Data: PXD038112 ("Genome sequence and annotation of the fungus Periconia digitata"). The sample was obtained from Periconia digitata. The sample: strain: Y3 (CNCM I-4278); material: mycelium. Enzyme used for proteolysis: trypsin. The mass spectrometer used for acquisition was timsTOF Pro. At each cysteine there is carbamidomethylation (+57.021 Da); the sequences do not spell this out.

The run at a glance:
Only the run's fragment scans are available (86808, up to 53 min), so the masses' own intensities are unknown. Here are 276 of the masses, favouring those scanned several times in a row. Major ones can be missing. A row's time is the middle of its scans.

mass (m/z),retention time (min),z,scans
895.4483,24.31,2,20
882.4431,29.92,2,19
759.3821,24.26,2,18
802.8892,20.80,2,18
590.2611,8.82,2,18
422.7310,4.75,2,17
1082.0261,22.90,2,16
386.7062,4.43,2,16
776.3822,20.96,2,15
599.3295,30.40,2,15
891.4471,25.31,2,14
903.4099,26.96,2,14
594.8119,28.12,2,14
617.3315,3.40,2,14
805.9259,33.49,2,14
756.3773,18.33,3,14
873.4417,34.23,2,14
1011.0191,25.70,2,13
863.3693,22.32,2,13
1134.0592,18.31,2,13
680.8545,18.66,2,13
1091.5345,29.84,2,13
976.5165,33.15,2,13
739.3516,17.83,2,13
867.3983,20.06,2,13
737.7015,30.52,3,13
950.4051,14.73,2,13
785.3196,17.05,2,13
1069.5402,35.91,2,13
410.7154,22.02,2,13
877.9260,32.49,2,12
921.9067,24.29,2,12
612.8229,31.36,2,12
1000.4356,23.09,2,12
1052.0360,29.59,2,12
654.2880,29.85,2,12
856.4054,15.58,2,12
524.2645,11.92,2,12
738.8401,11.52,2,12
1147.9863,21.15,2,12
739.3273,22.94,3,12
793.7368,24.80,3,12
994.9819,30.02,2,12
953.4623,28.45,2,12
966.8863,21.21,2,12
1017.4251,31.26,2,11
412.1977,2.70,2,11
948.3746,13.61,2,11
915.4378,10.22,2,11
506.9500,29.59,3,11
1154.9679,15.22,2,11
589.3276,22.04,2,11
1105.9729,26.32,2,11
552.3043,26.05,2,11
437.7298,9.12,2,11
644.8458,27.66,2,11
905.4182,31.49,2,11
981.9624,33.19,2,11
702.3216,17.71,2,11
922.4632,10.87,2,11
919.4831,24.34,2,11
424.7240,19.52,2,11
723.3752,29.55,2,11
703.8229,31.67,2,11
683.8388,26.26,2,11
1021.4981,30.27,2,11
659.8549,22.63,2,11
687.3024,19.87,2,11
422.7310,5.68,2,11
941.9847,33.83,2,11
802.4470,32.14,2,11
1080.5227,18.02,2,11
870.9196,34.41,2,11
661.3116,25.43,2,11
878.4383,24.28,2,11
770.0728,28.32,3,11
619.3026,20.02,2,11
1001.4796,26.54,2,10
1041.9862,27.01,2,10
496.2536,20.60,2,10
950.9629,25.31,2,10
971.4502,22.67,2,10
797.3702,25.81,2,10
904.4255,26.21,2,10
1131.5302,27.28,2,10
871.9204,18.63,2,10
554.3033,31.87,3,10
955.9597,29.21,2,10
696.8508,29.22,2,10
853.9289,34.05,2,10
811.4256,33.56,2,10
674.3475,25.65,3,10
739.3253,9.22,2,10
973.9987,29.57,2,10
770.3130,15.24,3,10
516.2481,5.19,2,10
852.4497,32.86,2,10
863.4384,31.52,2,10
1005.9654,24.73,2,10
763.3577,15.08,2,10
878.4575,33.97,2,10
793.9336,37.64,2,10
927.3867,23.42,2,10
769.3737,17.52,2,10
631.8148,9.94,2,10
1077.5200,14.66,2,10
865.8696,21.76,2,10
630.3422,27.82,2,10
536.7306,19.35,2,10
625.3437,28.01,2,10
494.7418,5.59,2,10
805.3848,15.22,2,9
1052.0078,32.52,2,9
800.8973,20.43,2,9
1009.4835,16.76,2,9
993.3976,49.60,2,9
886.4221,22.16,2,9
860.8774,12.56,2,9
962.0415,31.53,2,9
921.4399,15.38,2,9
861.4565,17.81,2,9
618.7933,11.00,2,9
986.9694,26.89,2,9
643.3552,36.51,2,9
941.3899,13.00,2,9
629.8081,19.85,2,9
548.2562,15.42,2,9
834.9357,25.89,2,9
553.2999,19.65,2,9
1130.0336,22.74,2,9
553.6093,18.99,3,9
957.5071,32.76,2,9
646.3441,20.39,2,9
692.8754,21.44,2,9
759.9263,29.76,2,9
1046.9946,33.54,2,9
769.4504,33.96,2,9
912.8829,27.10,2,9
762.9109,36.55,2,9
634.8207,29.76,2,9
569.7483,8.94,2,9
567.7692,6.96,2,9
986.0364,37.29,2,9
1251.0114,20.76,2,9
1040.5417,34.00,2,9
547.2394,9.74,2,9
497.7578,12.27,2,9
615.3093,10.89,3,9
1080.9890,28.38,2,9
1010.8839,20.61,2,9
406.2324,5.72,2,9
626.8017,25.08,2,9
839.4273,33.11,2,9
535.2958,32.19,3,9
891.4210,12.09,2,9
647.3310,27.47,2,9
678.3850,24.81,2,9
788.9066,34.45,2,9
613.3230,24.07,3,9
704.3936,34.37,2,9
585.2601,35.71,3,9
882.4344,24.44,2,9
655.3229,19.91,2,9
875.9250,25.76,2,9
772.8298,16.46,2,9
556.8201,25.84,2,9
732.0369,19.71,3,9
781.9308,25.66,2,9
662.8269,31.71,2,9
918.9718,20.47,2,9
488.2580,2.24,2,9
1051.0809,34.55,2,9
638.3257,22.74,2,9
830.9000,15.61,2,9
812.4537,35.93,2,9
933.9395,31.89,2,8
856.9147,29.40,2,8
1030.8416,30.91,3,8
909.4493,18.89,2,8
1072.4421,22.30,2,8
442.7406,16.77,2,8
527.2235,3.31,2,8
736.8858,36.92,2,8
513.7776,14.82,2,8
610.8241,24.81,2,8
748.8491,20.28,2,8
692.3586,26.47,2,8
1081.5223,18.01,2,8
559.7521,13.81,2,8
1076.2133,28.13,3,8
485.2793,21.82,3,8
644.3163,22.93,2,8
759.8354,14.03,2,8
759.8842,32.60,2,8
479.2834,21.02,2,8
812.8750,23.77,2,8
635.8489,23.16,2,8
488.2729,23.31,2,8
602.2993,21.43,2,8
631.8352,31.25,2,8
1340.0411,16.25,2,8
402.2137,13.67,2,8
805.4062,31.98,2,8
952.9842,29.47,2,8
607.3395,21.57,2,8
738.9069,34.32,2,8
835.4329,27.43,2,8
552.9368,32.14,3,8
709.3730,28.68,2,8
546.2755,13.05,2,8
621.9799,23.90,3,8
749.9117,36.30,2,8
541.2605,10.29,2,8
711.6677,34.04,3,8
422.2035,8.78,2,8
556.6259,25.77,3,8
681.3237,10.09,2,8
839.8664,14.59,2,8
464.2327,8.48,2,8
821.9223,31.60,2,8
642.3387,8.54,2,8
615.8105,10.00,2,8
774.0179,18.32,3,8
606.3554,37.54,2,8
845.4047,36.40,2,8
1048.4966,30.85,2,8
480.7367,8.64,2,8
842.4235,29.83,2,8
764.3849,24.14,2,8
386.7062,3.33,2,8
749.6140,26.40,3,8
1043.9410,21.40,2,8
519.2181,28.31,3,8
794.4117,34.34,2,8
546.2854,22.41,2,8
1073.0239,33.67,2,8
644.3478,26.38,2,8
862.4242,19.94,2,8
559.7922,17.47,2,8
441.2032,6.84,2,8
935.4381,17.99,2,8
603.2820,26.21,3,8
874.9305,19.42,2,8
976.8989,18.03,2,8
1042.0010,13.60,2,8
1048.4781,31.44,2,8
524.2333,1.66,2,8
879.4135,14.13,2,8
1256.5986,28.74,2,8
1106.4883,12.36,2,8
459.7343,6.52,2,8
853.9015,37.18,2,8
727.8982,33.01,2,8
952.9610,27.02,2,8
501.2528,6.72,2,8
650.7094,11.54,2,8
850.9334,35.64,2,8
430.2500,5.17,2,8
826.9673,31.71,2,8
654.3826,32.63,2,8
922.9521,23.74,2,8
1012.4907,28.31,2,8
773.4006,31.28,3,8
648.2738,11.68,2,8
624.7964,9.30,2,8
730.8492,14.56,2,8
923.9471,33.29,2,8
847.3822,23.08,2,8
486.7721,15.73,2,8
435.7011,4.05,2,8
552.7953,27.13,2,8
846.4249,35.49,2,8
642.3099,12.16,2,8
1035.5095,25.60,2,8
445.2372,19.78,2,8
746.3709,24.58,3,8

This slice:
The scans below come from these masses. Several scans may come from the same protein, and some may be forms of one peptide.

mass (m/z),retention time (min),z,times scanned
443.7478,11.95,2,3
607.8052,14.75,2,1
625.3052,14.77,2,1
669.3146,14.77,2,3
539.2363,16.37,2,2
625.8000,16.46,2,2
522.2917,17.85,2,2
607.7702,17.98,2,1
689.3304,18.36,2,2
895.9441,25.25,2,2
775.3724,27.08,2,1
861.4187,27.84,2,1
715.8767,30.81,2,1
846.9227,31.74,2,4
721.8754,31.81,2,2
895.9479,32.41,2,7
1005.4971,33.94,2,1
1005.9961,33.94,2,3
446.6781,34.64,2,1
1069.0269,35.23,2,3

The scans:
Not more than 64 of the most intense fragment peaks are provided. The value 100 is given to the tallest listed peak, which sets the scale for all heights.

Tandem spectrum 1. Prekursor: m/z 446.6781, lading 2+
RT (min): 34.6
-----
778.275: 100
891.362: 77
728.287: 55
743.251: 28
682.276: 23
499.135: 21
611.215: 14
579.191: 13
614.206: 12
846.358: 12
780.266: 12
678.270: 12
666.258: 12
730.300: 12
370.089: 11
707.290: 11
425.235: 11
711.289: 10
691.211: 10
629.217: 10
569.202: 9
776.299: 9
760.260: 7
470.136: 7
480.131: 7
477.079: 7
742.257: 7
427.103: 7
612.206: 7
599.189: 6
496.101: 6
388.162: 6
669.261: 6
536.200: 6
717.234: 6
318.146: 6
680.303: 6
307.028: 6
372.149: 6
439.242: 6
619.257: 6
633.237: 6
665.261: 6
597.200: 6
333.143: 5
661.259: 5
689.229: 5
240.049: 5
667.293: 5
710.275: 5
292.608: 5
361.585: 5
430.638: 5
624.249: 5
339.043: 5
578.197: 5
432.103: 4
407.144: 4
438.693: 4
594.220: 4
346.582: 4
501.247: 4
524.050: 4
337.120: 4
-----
Peak identities: nothing assigned
Top candidate: no confident match

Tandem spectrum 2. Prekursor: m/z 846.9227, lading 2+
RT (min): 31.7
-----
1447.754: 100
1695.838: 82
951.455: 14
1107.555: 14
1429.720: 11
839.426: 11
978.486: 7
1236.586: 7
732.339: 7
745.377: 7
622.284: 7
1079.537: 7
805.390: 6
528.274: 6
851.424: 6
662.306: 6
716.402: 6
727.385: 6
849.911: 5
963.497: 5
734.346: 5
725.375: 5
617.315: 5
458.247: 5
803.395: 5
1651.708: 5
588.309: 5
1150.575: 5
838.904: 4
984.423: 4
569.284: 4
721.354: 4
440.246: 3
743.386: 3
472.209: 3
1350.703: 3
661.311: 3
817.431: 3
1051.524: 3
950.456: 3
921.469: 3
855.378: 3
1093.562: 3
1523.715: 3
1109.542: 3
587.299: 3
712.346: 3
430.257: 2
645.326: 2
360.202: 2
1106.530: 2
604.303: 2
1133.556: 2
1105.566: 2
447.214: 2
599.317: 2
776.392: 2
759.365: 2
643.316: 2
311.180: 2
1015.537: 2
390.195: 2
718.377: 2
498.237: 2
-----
Peak identities: 390.195 is y3; 604.303 is y5; 661.311 is y6; 732.339 is y7; 803.395 is y8; 950.456 is y9; 1106.530 is y11; 587.299 is b6; 743.386 is b8; 643.316 is y6-H2O; 440.246 is b5-H2O; 569.284 is b6-H2O; 725.375 is b8-H2O
Top candidate: GLTSVEGVFAAGDVQDK [fairly confident]
Source protein: Thioredoxin reductase (PDIGIT_LOCUS5199, A0A9W4XKS2)

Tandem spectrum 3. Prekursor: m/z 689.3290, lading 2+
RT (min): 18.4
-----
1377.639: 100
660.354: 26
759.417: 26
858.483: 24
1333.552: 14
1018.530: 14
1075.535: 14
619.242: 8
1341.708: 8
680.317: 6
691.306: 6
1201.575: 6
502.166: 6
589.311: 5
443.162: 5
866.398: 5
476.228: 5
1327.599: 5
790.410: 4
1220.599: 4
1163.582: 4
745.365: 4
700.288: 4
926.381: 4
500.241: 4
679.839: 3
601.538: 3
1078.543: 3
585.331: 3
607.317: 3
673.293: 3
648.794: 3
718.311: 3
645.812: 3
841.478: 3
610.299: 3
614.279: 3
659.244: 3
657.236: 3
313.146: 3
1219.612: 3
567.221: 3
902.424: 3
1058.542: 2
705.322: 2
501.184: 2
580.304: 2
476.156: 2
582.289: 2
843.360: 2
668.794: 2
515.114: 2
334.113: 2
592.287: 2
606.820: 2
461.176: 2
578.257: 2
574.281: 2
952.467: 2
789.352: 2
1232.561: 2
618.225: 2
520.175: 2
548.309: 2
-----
Peak identities: 476.228 is y4; 589.311 is y5; 660.354 is y6; 759.417 is y7; 858.483 is y8; 1018.530 is y9; 1075.535 is y10; 1219.612 is y12; 610.299 is y12^2; 645.812 is y13^2; 520.175 is b6; 619.242 is b7; 718.311 is b8; 789.352 is b9; 902.424 is b10; 841.478 is y8-NH3; 1201.575 is y12-H2O; 502.166 is b6-H2O; 700.288 is b8-H2O; 680.317 is precursor-H2O^2
Top candidate: SAGSGCVVALEAEK [confident]
Source protein: Thioredoxin reductase (PDIGIT_LOCUS5199, A0A9W4XKS2)

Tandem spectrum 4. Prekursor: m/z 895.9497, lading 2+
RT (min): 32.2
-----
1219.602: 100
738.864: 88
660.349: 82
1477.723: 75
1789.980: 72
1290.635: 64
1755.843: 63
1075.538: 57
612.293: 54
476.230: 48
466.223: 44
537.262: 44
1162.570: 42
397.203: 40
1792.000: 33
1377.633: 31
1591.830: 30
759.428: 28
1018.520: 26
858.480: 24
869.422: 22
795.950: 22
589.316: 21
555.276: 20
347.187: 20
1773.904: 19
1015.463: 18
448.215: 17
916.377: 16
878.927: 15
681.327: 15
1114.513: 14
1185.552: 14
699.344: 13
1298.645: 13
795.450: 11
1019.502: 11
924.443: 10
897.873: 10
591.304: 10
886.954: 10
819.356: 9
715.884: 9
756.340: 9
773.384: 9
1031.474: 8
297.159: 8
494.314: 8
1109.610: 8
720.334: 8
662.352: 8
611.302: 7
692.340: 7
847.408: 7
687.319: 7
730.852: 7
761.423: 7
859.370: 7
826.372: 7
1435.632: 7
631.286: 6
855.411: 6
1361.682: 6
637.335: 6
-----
Relative to scan 3, this peptide measures about 413.24 Da heavier. Shared peaks include that scan's y4, y5, y6, y7, y8, y9, y10 and y12.
Peak identities: 347.187 is y3; 476.230 is y4; 589.316 is y5; 660.349 is y6; 759.428 is y7; 858.480 is y8; 1018.520 is y9; 1075.538 is y10; 1162.570 is y11; 1219.602 is y12; 1290.635 is y13; 1377.633 is y14; 1591.830 is y16; 773.384 is b9; 730.852 is y15-H2O^2; 397.203 is b4-NH3; 555.276 is b6-NH3; 611.302 is b7-H2O; 612.293 is b7-NH3; 699.344 is b8-NH3; 756.340 is b9-NH3; 916.377 is b10-NH3; 1015.463 is b11-NH3; 1114.513 is b12-NH3; 1185.552 is b13-NH3; 1298.645 is b14-NH3; 886.954 is precursor-H2O^2
Top candidate: QAITSAGSGCVVALEAEK [confident]
Source protein: Thioredoxin reductase (PDIGIT_LOCUS5199, A0A9W4XKS2)

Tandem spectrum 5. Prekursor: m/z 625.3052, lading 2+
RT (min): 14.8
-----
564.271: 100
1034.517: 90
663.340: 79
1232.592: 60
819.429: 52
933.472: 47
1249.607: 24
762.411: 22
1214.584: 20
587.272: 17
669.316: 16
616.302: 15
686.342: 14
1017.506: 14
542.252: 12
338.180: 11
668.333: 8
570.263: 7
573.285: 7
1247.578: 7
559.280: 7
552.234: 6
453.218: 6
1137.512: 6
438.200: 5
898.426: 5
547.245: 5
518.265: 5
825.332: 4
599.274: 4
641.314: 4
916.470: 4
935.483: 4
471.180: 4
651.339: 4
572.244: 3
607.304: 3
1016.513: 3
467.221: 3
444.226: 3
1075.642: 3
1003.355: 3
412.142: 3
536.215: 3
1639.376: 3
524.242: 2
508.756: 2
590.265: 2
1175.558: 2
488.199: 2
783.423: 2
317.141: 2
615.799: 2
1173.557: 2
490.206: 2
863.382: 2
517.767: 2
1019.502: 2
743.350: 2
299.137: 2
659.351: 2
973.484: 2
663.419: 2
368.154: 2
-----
Peak identities: 338.180 is y2; 467.221 is y3; 564.271 is y4; 663.340 is y5; 762.411 is y6; 819.429 is y7; 933.472 is y8; 1034.517 is y9; 517.767 is y9^2; 317.141 is b3; 587.272 is b6; 686.342 is b7; 547.245 is y4-NH3; 1016.513 is y9-H2O; 508.756 is y9-H2O^2; 471.180 is b5-NH3; 668.333 is b7-H2O; 669.316 is b7-NH3; 559.280 is a6; 616.302 is precursor-H2O^2; 1249.607 is precursor
Top candidate: SQTNGVVPEYR [confident]
Source protein: Thioredoxin reductase (PDIGIT_LOCUS5199, A0A9W4XKS2)

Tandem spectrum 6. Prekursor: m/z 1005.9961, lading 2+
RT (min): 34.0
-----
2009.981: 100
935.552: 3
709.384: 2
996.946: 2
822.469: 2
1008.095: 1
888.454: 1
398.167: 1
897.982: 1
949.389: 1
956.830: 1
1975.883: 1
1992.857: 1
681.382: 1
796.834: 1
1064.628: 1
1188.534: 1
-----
Peak identities: 1188.534 is y10; 709.384 is b7; 822.469 is b8; 935.552 is b9
Top candidate: VPNADLVLLQCPEDMPAK at M+1 [tentative]
Source protein: Alcohol dehydrogenase-like N-terminal domain-containing protein (PDIGIT_LOCUS15768, A0A9W4XSF2), if the peptide is right

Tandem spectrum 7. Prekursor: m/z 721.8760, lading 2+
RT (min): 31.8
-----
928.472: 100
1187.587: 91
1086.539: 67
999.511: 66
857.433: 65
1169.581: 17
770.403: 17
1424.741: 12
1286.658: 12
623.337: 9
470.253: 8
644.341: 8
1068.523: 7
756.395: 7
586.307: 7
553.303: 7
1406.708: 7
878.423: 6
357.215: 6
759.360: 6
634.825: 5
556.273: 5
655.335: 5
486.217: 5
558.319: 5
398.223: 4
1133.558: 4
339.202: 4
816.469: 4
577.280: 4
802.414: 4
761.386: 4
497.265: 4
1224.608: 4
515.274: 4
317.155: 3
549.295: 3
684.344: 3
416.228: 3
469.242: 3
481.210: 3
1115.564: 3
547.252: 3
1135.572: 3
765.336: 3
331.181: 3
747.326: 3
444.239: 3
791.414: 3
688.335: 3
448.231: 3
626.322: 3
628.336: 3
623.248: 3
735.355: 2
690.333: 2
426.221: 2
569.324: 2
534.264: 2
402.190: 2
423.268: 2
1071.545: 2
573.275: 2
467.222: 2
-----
Peak identities: 623.337 is y5; 770.403 is y6; 857.433 is y7; 928.472 is y8; 999.511 is y9; 1086.539 is y10; 1187.587 is y11; 1286.658 is y12; 357.215 is b4; 444.239 is b5; 515.274 is b6; 586.307 is b7; 1068.523 is y10-H2O; 1169.581 is y11-H2O; 634.825 is y12-H2O^2; 339.202 is b4-H2O; 497.265 is b6-H2O; 655.335 is b8-H2O; 802.414 is b9-H2O; 1115.564 is b12-H2O; 558.319 is a7
Top candidate: GVVTSAASFAELYK [confident]
Source protein: Cyclin-dependent protein kinase regulator pho80 (PDIGIT_LOCUS13772, A0A9W4UQR7)

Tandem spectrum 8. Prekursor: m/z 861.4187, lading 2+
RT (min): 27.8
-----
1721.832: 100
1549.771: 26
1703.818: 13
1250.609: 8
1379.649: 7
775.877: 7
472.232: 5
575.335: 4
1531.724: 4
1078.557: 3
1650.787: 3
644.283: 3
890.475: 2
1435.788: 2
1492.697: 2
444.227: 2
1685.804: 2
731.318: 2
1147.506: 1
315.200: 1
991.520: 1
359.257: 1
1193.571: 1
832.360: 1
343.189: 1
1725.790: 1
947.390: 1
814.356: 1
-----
Peak identities: 359.257 is y3; 575.335 is y5; 890.475 is y8; 991.520 is y9; 1078.557 is y10; 1193.571 is y11; 1250.609 is y12; 1379.649 is y13; 1492.697 is y14; 1549.771 is y15; 1650.787 is y16; 343.189 is b4; 472.232 is b5; 644.283 is b7; 731.318 is b8; 832.360 is b9; 947.390 is b10; 1147.506 is b12; 1531.724 is y15-H2O; 814.356 is b9-H2O; 315.200 is a4; 1721.832 is precursor
Top candidate: ATGLEGDSTDTVSEVIK [confident]
Source protein: Alcohol dehydrogenase-like N-terminal domain-containing protein (PDIGIT_LOCUS15768, A0A9W4XSF2)

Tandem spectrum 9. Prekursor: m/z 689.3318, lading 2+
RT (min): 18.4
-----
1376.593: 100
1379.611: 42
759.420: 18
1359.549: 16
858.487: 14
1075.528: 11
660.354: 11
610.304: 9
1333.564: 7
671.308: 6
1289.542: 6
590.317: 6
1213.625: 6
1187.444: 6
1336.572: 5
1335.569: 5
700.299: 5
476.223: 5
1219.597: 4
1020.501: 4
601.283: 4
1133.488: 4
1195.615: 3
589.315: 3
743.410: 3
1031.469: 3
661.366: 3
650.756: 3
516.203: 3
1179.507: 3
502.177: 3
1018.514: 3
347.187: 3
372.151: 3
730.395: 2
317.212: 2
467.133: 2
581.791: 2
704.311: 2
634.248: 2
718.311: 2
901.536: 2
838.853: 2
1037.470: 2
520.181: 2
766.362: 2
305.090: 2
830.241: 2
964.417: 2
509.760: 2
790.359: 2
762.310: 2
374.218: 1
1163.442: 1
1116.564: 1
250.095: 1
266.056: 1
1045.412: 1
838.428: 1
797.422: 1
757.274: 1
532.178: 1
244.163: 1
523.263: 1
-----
The same precursor as scan 3 and at about the same time. Recurring here: that scan's y5, y6, y7, y8, y9, y10, y12 and y12^2.
Peak identities: 347.187 is y3; 476.223 is y4; 589.315 is y5; 660.354 is y6; 759.420 is y7; 858.487 is y8; 1018.514 is y9; 509.760 is y9^2; 1075.528 is y10; 581.791 is y11^2; 1219.597 is y12; 610.304 is y12^2; 520.181 is b6; 718.311 is b8; 1031.469 is b11; 601.283 is y12-H2O^2; 502.177 is b6-H2O; 700.299 is b8-H2O; 305.090 is int SGC
Top candidate: SAGSGCVVALEAEK [confident]
Source protein: Thioredoxin reductase (PDIGIT_LOCUS5199, A0A9W4XKS2)

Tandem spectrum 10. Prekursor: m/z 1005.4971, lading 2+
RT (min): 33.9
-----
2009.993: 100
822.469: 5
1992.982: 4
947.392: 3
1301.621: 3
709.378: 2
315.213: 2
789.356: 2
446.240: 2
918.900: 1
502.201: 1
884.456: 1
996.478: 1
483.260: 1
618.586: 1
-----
Peak identities: 446.240 is y4; 947.392 is y8; 1301.621 is y11; 709.378 is b7; 822.469 is b8; 2009.993 is precursor
Top candidate: VPNADLVLLQCPEDMPAK [tentative]
Source protein: Alcohol dehydrogenase-like N-terminal domain-containing protein (PDIGIT_LOCUS15768, A0A9W4XSF2), if the peptide is right

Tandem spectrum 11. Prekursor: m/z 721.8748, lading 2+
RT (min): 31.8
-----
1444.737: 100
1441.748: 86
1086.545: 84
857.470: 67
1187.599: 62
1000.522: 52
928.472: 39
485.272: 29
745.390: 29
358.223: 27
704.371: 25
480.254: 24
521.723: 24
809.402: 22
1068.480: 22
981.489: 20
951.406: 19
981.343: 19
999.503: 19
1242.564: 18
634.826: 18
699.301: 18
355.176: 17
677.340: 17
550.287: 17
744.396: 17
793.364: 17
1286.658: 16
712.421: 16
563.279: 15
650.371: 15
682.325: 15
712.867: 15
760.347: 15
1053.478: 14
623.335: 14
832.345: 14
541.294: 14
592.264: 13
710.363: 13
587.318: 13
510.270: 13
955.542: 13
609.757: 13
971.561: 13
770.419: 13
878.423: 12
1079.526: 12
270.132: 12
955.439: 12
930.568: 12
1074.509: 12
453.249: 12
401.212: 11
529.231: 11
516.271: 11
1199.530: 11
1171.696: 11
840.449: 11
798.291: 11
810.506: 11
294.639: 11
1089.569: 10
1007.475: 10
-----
The same precursor as scan 7 and at about the same time. Shared peaks include that scan's y5, y6, y8, y9, y10, y11 and y12.
Peak identities: 623.335 is y5; 770.419 is y6; 928.472 is y8; 999.503 is y9; 1086.545 is y10; 1187.599 is y11; 1286.658 is y12; 981.489 is y9-H2O; 634.826 is y12-H2O^2; 712.867 is precursor-H2O^2
Top candidate: GVVTSAASFAELYK [confident]
Source protein: Cyclin-dependent protein kinase regulator pho80 (PDIGIT_LOCUS13772, A0A9W4UQR7)

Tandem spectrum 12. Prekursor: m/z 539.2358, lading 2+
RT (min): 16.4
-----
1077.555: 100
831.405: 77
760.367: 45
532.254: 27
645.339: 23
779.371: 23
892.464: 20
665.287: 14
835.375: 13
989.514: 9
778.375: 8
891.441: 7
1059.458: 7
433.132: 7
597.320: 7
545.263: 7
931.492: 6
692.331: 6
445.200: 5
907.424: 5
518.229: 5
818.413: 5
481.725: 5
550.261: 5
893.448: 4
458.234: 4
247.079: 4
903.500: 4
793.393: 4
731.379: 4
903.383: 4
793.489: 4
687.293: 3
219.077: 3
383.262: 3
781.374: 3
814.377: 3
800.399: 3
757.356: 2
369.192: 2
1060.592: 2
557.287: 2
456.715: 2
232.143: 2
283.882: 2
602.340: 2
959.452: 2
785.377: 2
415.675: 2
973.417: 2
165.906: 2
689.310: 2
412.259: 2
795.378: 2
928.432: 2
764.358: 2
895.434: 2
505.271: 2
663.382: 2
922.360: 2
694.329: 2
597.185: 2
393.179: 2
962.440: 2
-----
Peak identities: 369.192 is y3; 532.254 is y4; 645.339 is y5; 760.367 is y6; 831.405 is y7; 962.440 is y8; 481.725 is y8^2; 247.079 is b2; 433.132 is b4; 814.377 is y7-NH3; 219.077 is a2
Top candidate: DMADLYGHR [confident]
Source protein: Alcohol dehydrogenase-like N-terminal domain-containing protein (PDIGIT_LOCUS15768, A0A9W4XSF2)

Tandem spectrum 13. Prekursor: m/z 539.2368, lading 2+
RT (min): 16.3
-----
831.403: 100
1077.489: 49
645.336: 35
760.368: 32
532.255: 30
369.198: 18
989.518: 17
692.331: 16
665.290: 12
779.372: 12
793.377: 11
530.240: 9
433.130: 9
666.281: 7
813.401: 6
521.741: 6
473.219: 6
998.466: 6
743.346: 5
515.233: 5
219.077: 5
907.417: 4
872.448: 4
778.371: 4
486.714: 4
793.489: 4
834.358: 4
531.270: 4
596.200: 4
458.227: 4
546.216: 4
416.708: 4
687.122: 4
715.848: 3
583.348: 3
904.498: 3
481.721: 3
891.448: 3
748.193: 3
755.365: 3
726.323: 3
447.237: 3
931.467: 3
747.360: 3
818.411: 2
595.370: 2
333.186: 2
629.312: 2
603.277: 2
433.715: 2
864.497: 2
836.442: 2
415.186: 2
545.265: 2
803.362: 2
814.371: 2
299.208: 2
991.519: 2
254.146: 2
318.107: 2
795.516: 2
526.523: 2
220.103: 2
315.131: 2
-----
Same precursor as scan 12 and at about the same time. The peaks in common include scan 12's b4, y3, y4, y5, y6, y7 and y8^2.
Peak identities: 369.198 is y3; 532.255 is y4; 645.336 is y5; 760.368 is y6; 831.403 is y7; 481.721 is y8^2; 318.107 is b3; 433.130 is b4; 546.216 is b5; 515.233 is y4-NH3; 743.346 is y6-NH3; 813.401 is y7-H2O; 814.371 is y7-NH3; 473.219 is y8-NH3^2; 219.077 is a2; 530.240 is precursor-H2O^2
Top candidate: DMADLYGHR [confident]
Source protein: Alcohol dehydrogenase-like N-terminal domain-containing protein (PDIGIT_LOCUS15768, A0A9W4XSF2)

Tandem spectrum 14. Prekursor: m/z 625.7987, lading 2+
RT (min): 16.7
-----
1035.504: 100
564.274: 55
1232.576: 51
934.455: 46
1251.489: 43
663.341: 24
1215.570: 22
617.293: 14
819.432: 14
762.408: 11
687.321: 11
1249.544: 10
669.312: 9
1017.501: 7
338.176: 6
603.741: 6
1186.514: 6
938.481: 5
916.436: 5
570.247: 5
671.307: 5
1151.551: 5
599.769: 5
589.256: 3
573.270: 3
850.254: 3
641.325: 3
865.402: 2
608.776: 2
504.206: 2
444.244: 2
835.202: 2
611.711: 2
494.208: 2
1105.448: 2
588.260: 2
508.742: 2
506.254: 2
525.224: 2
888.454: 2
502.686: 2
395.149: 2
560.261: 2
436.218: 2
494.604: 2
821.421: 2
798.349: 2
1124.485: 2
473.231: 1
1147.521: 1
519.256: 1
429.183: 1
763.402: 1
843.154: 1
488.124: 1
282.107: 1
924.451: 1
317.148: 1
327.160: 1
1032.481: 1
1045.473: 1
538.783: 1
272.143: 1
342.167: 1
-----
Compared with scan 5, the neutral mass is about 0.99 Da heavier. The peaks in common include that scan's b3, y2, y4, y5, y6 and y7. Shifted by that mass: scan 5's b6 to 588.260, b7 to 687.321, y8 to 934.455, y9 to 1035.504.
Peak identities: 338.176 is y2; 564.274 is y4; 663.341 is y5; 762.408 is y6; 819.432 is y7; 934.455 is y8; 1035.504 is y9; 317.148 is b3; 588.260 is b6; 687.321 is b7; 916.436 is y8-H2O; 1017.501 is y9-H2O; 570.247 is b6-H2O; 669.312 is b7-H2O; 560.261 is a6; 617.293 is precursor-NH3^2
Top candidate: SQTN[Deamidated]GVVPEYR [confident]
Source protein: Thioredoxin reductase (PDIGIT_LOCUS5199, A0A9W4XKS2)

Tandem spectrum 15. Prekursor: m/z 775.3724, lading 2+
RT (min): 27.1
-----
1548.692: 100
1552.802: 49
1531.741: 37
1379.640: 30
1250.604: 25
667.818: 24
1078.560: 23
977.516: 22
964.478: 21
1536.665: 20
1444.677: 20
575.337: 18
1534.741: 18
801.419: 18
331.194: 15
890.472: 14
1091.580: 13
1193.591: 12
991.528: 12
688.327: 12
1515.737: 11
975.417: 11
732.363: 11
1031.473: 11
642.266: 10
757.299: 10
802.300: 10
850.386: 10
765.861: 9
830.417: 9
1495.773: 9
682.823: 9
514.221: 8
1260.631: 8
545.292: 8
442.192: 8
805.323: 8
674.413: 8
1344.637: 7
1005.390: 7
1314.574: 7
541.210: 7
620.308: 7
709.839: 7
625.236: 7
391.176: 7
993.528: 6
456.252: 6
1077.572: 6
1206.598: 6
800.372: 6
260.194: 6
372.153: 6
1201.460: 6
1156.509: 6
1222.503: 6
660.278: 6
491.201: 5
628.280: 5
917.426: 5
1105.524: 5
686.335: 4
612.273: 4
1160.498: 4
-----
Relative to scan 8, the neutral mass is about 172.09 Da lighter. The peaks in common include scan 8's y5, y8, y9, y10, y11, y12 and y13. Moved by the same mass: scan 8's b9 to 660.278 (b7 here), b12 to 975.417 (b10 here).
Peak identities: 260.194 is y2; 575.337 is y5; 674.413 is y6; 890.472 is y8; 991.528 is y9; 1078.560 is y10; 1193.591 is y11; 1250.604 is y12; 1379.640 is y13; 660.278 is b7; 975.417 is b10; 642.266 is b7-H2O; 757.299 is b8-H2O
Top candidate: GLEGDSTDTVSEVIK [confident]
Source protein: Alcohol dehydrogenase-like N-terminal domain-containing protein (PDIGIT_LOCUS15768, A0A9W4XSF2)

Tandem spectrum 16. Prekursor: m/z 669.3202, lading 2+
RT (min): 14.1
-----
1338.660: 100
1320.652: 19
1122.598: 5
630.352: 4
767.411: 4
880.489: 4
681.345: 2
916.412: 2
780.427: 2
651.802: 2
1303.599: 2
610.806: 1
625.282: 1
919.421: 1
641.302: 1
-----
Peak identities: 681.345 is y7; 780.427 is y8
Top candidate: GEAYHVGFTASAK [tentative]
Source protein: Cyclin-dependent protein kinase regulator pho80 (PDIGIT_LOCUS13772, A0A9W4UQR7), if the peptide is right

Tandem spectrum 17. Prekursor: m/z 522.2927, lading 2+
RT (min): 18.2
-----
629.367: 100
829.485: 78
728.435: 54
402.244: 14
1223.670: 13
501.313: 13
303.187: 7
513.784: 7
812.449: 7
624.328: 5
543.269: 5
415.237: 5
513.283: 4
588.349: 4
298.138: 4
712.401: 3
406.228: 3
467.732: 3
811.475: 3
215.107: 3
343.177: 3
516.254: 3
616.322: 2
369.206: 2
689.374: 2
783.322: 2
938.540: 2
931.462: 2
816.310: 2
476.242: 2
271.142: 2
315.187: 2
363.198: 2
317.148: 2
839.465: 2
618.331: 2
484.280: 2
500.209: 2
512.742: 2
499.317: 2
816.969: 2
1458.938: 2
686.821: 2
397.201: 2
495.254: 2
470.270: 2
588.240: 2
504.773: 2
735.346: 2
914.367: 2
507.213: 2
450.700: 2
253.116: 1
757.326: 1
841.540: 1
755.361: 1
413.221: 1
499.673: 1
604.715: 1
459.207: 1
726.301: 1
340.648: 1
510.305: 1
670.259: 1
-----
Peak identities: 402.244 is y3; 501.313 is y4; 629.367 is y5; 315.187 is y5^2; 728.435 is y6; 829.485 is y7; 415.237 is y7^2; 543.269 is b5; 484.280 is y4-NH3; 811.475 is y7-H2O; 812.449 is y7-NH3; 298.138 is b3-H2O; 397.201 is b4-H2O; 624.328 is b6-H2O; 513.283 is precursor-H2O^2; 513.784 is precursor-NH3^2
Top candidate: DVTVQVVQR [confident]
Source protein: Cyclin-dependent protein kinase regulator pho80 (PDIGIT_LOCUS13772, A0A9W4UQR7)

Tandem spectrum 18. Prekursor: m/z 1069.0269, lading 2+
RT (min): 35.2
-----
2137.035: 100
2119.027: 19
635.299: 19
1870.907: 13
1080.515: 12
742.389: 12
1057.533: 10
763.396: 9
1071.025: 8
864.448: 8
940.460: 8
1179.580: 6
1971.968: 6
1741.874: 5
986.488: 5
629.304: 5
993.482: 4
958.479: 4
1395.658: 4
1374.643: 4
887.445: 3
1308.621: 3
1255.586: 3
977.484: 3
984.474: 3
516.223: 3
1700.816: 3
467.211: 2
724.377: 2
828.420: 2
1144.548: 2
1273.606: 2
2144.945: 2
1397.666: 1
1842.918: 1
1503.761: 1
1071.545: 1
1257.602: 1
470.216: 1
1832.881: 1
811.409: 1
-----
Peak identities: nothing assigned
Top candidate: unidentified

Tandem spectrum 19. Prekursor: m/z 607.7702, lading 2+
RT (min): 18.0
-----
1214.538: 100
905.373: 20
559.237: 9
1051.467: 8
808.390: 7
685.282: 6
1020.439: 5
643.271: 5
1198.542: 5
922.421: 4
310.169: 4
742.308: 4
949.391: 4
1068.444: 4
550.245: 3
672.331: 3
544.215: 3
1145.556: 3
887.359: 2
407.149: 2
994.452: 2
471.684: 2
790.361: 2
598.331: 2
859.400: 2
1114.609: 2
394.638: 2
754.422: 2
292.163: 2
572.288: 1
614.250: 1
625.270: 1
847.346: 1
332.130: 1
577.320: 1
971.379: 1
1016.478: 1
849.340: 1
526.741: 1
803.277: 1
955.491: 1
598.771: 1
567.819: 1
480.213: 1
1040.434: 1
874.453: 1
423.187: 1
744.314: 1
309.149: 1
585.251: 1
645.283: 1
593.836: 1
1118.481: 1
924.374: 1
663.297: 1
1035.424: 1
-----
Peak identities: 310.169 is y2; 808.390 is y6; 994.452 is y8; 1051.467 is y9; 407.149 is b4; 544.215 is b5; 643.271 is b6; 790.361 is b7; 905.373 is b8; 1068.444 is b9; 292.163 is y2-H2O; 625.270 is b6-H2O; 887.359 is b8-H2O; 1040.434 is a9; 598.771 is precursor-H2O^2; 1214.538 is precursor
Top candidate: YGADHVFDYK [confident]
Source protein: Enoyl reductase (ER) domain-containing protein (PDIGIT_LOCUS656, A0A9W4XDE3)

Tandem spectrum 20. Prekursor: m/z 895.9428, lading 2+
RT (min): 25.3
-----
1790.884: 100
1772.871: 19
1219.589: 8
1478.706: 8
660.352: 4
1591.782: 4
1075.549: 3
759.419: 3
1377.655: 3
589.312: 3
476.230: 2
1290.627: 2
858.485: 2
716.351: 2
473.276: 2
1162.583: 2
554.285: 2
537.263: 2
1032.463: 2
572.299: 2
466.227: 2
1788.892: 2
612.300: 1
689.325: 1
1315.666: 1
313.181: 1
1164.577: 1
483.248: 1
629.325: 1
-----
The same precursor as scan 4, but 7 min earlier. Shared peaks include that scan's y6, y7, y8, y10, y11, y12, y13 and y14.
Peak identities: 476.230 is y4; 589.312 is y5; 660.352 is y6; 759.419 is y7; 858.485 is y8; 1075.549 is y10; 1162.583 is y11; 1219.589 is y12; 1290.627 is y13; 1377.655 is y14; 689.325 is y14^2; 1478.706 is y15; 1591.782 is y16; 313.181 is b3; 572.299 is b6; 629.325 is b7; 716.351 is b8; 1032.463 is b11; 1315.666 is b14; 483.248 is b5-H2O; 554.285 is b6-H2O; 612.300 is b7-NH3; 1790.884 is precursor
Top candidate: QAITSAGSGCVVALEAEK [confident]
Source protein: Thioredoxin reductase (PDIGIT_LOCUS5199, A0A9W4XKS2)

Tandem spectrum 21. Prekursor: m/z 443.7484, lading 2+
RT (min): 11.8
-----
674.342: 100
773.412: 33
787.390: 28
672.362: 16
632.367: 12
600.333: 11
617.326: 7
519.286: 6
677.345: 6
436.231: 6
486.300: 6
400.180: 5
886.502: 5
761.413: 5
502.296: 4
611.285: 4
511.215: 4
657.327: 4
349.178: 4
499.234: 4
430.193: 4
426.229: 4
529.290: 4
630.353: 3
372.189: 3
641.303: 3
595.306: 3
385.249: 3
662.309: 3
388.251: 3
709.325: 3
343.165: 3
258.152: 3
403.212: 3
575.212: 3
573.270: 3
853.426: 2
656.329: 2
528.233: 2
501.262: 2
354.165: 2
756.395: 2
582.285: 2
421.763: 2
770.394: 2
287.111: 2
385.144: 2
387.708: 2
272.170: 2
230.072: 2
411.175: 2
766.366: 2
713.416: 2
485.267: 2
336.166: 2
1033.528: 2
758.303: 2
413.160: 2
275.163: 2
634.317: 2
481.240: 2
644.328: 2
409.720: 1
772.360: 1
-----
Peak identities: nothing assigned
Top candidate: no confident match

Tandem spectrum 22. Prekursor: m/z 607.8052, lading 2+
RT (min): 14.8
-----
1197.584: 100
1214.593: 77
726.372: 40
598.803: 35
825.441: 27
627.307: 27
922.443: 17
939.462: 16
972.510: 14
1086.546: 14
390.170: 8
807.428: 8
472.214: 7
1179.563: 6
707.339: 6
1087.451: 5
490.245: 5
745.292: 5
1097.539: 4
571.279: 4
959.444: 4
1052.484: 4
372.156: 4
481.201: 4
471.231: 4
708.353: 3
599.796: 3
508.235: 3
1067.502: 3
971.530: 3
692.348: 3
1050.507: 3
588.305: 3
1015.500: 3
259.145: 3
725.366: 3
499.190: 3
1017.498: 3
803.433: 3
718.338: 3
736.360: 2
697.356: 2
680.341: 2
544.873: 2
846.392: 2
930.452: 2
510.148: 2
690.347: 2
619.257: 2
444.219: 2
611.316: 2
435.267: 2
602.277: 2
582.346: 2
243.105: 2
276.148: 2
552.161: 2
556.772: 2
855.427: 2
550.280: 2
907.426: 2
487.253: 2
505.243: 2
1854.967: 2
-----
Peak identities: 276.148 is y2; 490.245 is y4; 627.307 is y5; 726.372 is y6; 825.441 is y7; 972.510 is y8; 1086.546 is y9; 243.105 is b2; 390.170 is b3; 588.305 is b5; 725.366 is b6; 939.462 is b8; 807.428 is y7-H2O; 372.156 is b3-H2O; 471.231 is b4-H2O; 472.214 is b4-NH3; 571.279 is b5-NH3; 708.353 is b6-NH3; 922.443 is b8-NH3; 1050.507 is b9-H2O; 598.803 is precursor-H2O^2; 435.267 is int VVHV; 481.201 is int HVDE
Top candidate: QNFVVHVDEK [confident]
Source protein: Cyclin-dependent protein kinase regulator pho80 (PDIGIT_LOCUS13772, A0A9W4UQR7)

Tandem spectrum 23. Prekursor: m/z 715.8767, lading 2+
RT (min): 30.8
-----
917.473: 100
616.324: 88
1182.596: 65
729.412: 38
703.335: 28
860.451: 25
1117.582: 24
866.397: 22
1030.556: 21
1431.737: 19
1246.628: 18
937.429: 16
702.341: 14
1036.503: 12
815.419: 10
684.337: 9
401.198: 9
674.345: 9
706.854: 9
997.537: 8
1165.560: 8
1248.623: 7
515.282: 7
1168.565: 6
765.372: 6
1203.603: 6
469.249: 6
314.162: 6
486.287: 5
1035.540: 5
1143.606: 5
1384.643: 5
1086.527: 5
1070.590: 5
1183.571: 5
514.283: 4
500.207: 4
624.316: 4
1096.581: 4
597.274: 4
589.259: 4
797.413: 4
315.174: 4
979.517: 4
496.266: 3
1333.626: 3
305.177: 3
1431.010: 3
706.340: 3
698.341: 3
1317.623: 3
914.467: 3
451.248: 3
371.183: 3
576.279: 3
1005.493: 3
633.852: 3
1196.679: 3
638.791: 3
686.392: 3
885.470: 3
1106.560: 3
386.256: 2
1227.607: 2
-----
Peak identities: 305.177 is y3; 616.324 is y6; 729.412 is y7; 860.451 is y8; 917.473 is y9; 1030.556 is y10; 1117.582 is y11; 1246.628 is y12; 401.198 is b4; 514.283 is b5; 702.341 is b7; 815.419 is b8; 496.266 is b5-H2O; 684.337 is b7-H2O; 797.413 is b8-H2O; 486.287 is a5; 674.345 is a7
Top candidate: IAESLGMIPVDASK [confident]
Source protein: Alcohol dehydrogenase-like N-terminal domain-containing protein (PDIGIT_LOCUS15768, A0A9W4XSF2)

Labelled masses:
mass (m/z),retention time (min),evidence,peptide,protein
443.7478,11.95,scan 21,unlabelled,-
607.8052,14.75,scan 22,QNFVVHVDEK,Cyclin-dependent protein kinase regulator pho80 (A0A9W4UQR7)
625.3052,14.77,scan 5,SQTNGVVPEYR,Thioredoxin reductase (A0A9W4XKS2)
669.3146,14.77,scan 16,GEAYHVGFTASAK (uncertain),"Cyclin-dependent protein kinase regulator pho80 (A0A9W4UQR7), if the peptide is right"
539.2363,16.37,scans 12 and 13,DMADLYGHR,Alcohol dehydrogenase-like N-terminal domain-containing protein (A0A9W4XSF2)
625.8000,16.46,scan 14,SQTN[Deamidated]GVVPEYR,Thioredoxin reductase (A0A9W4XKS2)
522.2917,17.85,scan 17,DVTVQVVQR,Cyclin-dependent protein kinase regulator pho80 (A0A9W4UQR7)
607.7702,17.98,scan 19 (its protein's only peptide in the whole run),YGADHVFDYK,Enoyl reductase (ER) domain-containing protein (A0A9W4XDE3) (rests on one peptide)
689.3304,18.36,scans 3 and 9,SAGSGCVVALEAEK,Thioredoxin reductase (A0A9W4XKS2)
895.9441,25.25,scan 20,QAITSAGSGCVVALEAEK,Thioredoxin reductase (A0A9W4XKS2)
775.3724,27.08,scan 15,GLEGDSTDTVSEVIK,Alcohol dehydrogenase-like N-terminal domain-containing protein (A0A9W4XSF2)
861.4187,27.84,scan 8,ATGLEGDSTDTVSEVIK,Alcohol dehydrogenase-like N-terminal domain-containing protein (A0A9W4XSF2)
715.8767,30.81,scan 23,IAESLGMIPVDASK,Alcohol dehydrogenase-like N-terminal domain-containing protein (A0A9W4XSF2)
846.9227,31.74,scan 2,GLTSVEGVFAAGDVQDK,Thioredoxin reductase (A0A9W4XKS2)
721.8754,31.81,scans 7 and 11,GVVTSAASFAELYK,Cyclin-dependent protein kinase regulator pho80 (A0A9W4UQR7)
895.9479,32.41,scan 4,QAITSAGSGCVVALEAEK,Thioredoxin reductase (A0A9W4XKS2)
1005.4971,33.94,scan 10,VPNADLVLLQCPEDMPAK (uncertain),"Alcohol dehydrogenase-like N-terminal domain-containing protein (A0A9W4XSF2), if the peptide is right"
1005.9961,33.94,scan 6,VPNADLVLLQCPEDMPAK at M+1 (uncertain),"Alcohol dehydrogenase-like N-terminal domain-containing protein (A0A9W4XSF2), if the peptide is right"
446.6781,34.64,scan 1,unlabelled,-
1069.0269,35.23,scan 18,unlabelled,-

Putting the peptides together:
- Scans 2, 3, 4, 5, 9, 14 and 20: 4 peptides of Thioredoxin reductase (PDIGIT_LOCUS5199, A0A9W4XKS2). These scans cover residues 282-298, 302-319 and 341-351 of its 356 residues.
- Scans 7, 11, 17 and 22: 3 peptides of Cyclin-dependent protein kinase regulator pho80 (PDIGIT_LOCUS13772, A0A9W4UQR7). These scans cover residues 85-108 and 131-139 of its 190 residues. Scan 16 may belong here too.
- Scans 8, 12, 13, 15 and 23: 4 peptides of Alcohol dehydrogenase-like N-terminal domain-containing protein (PDIGIT_LOCUS15768, A0A9W4XSF2). These scans cover residues 136-144, 249-262 and 299-315 of its 418 residues. Scans 6 and 10 may belong here too.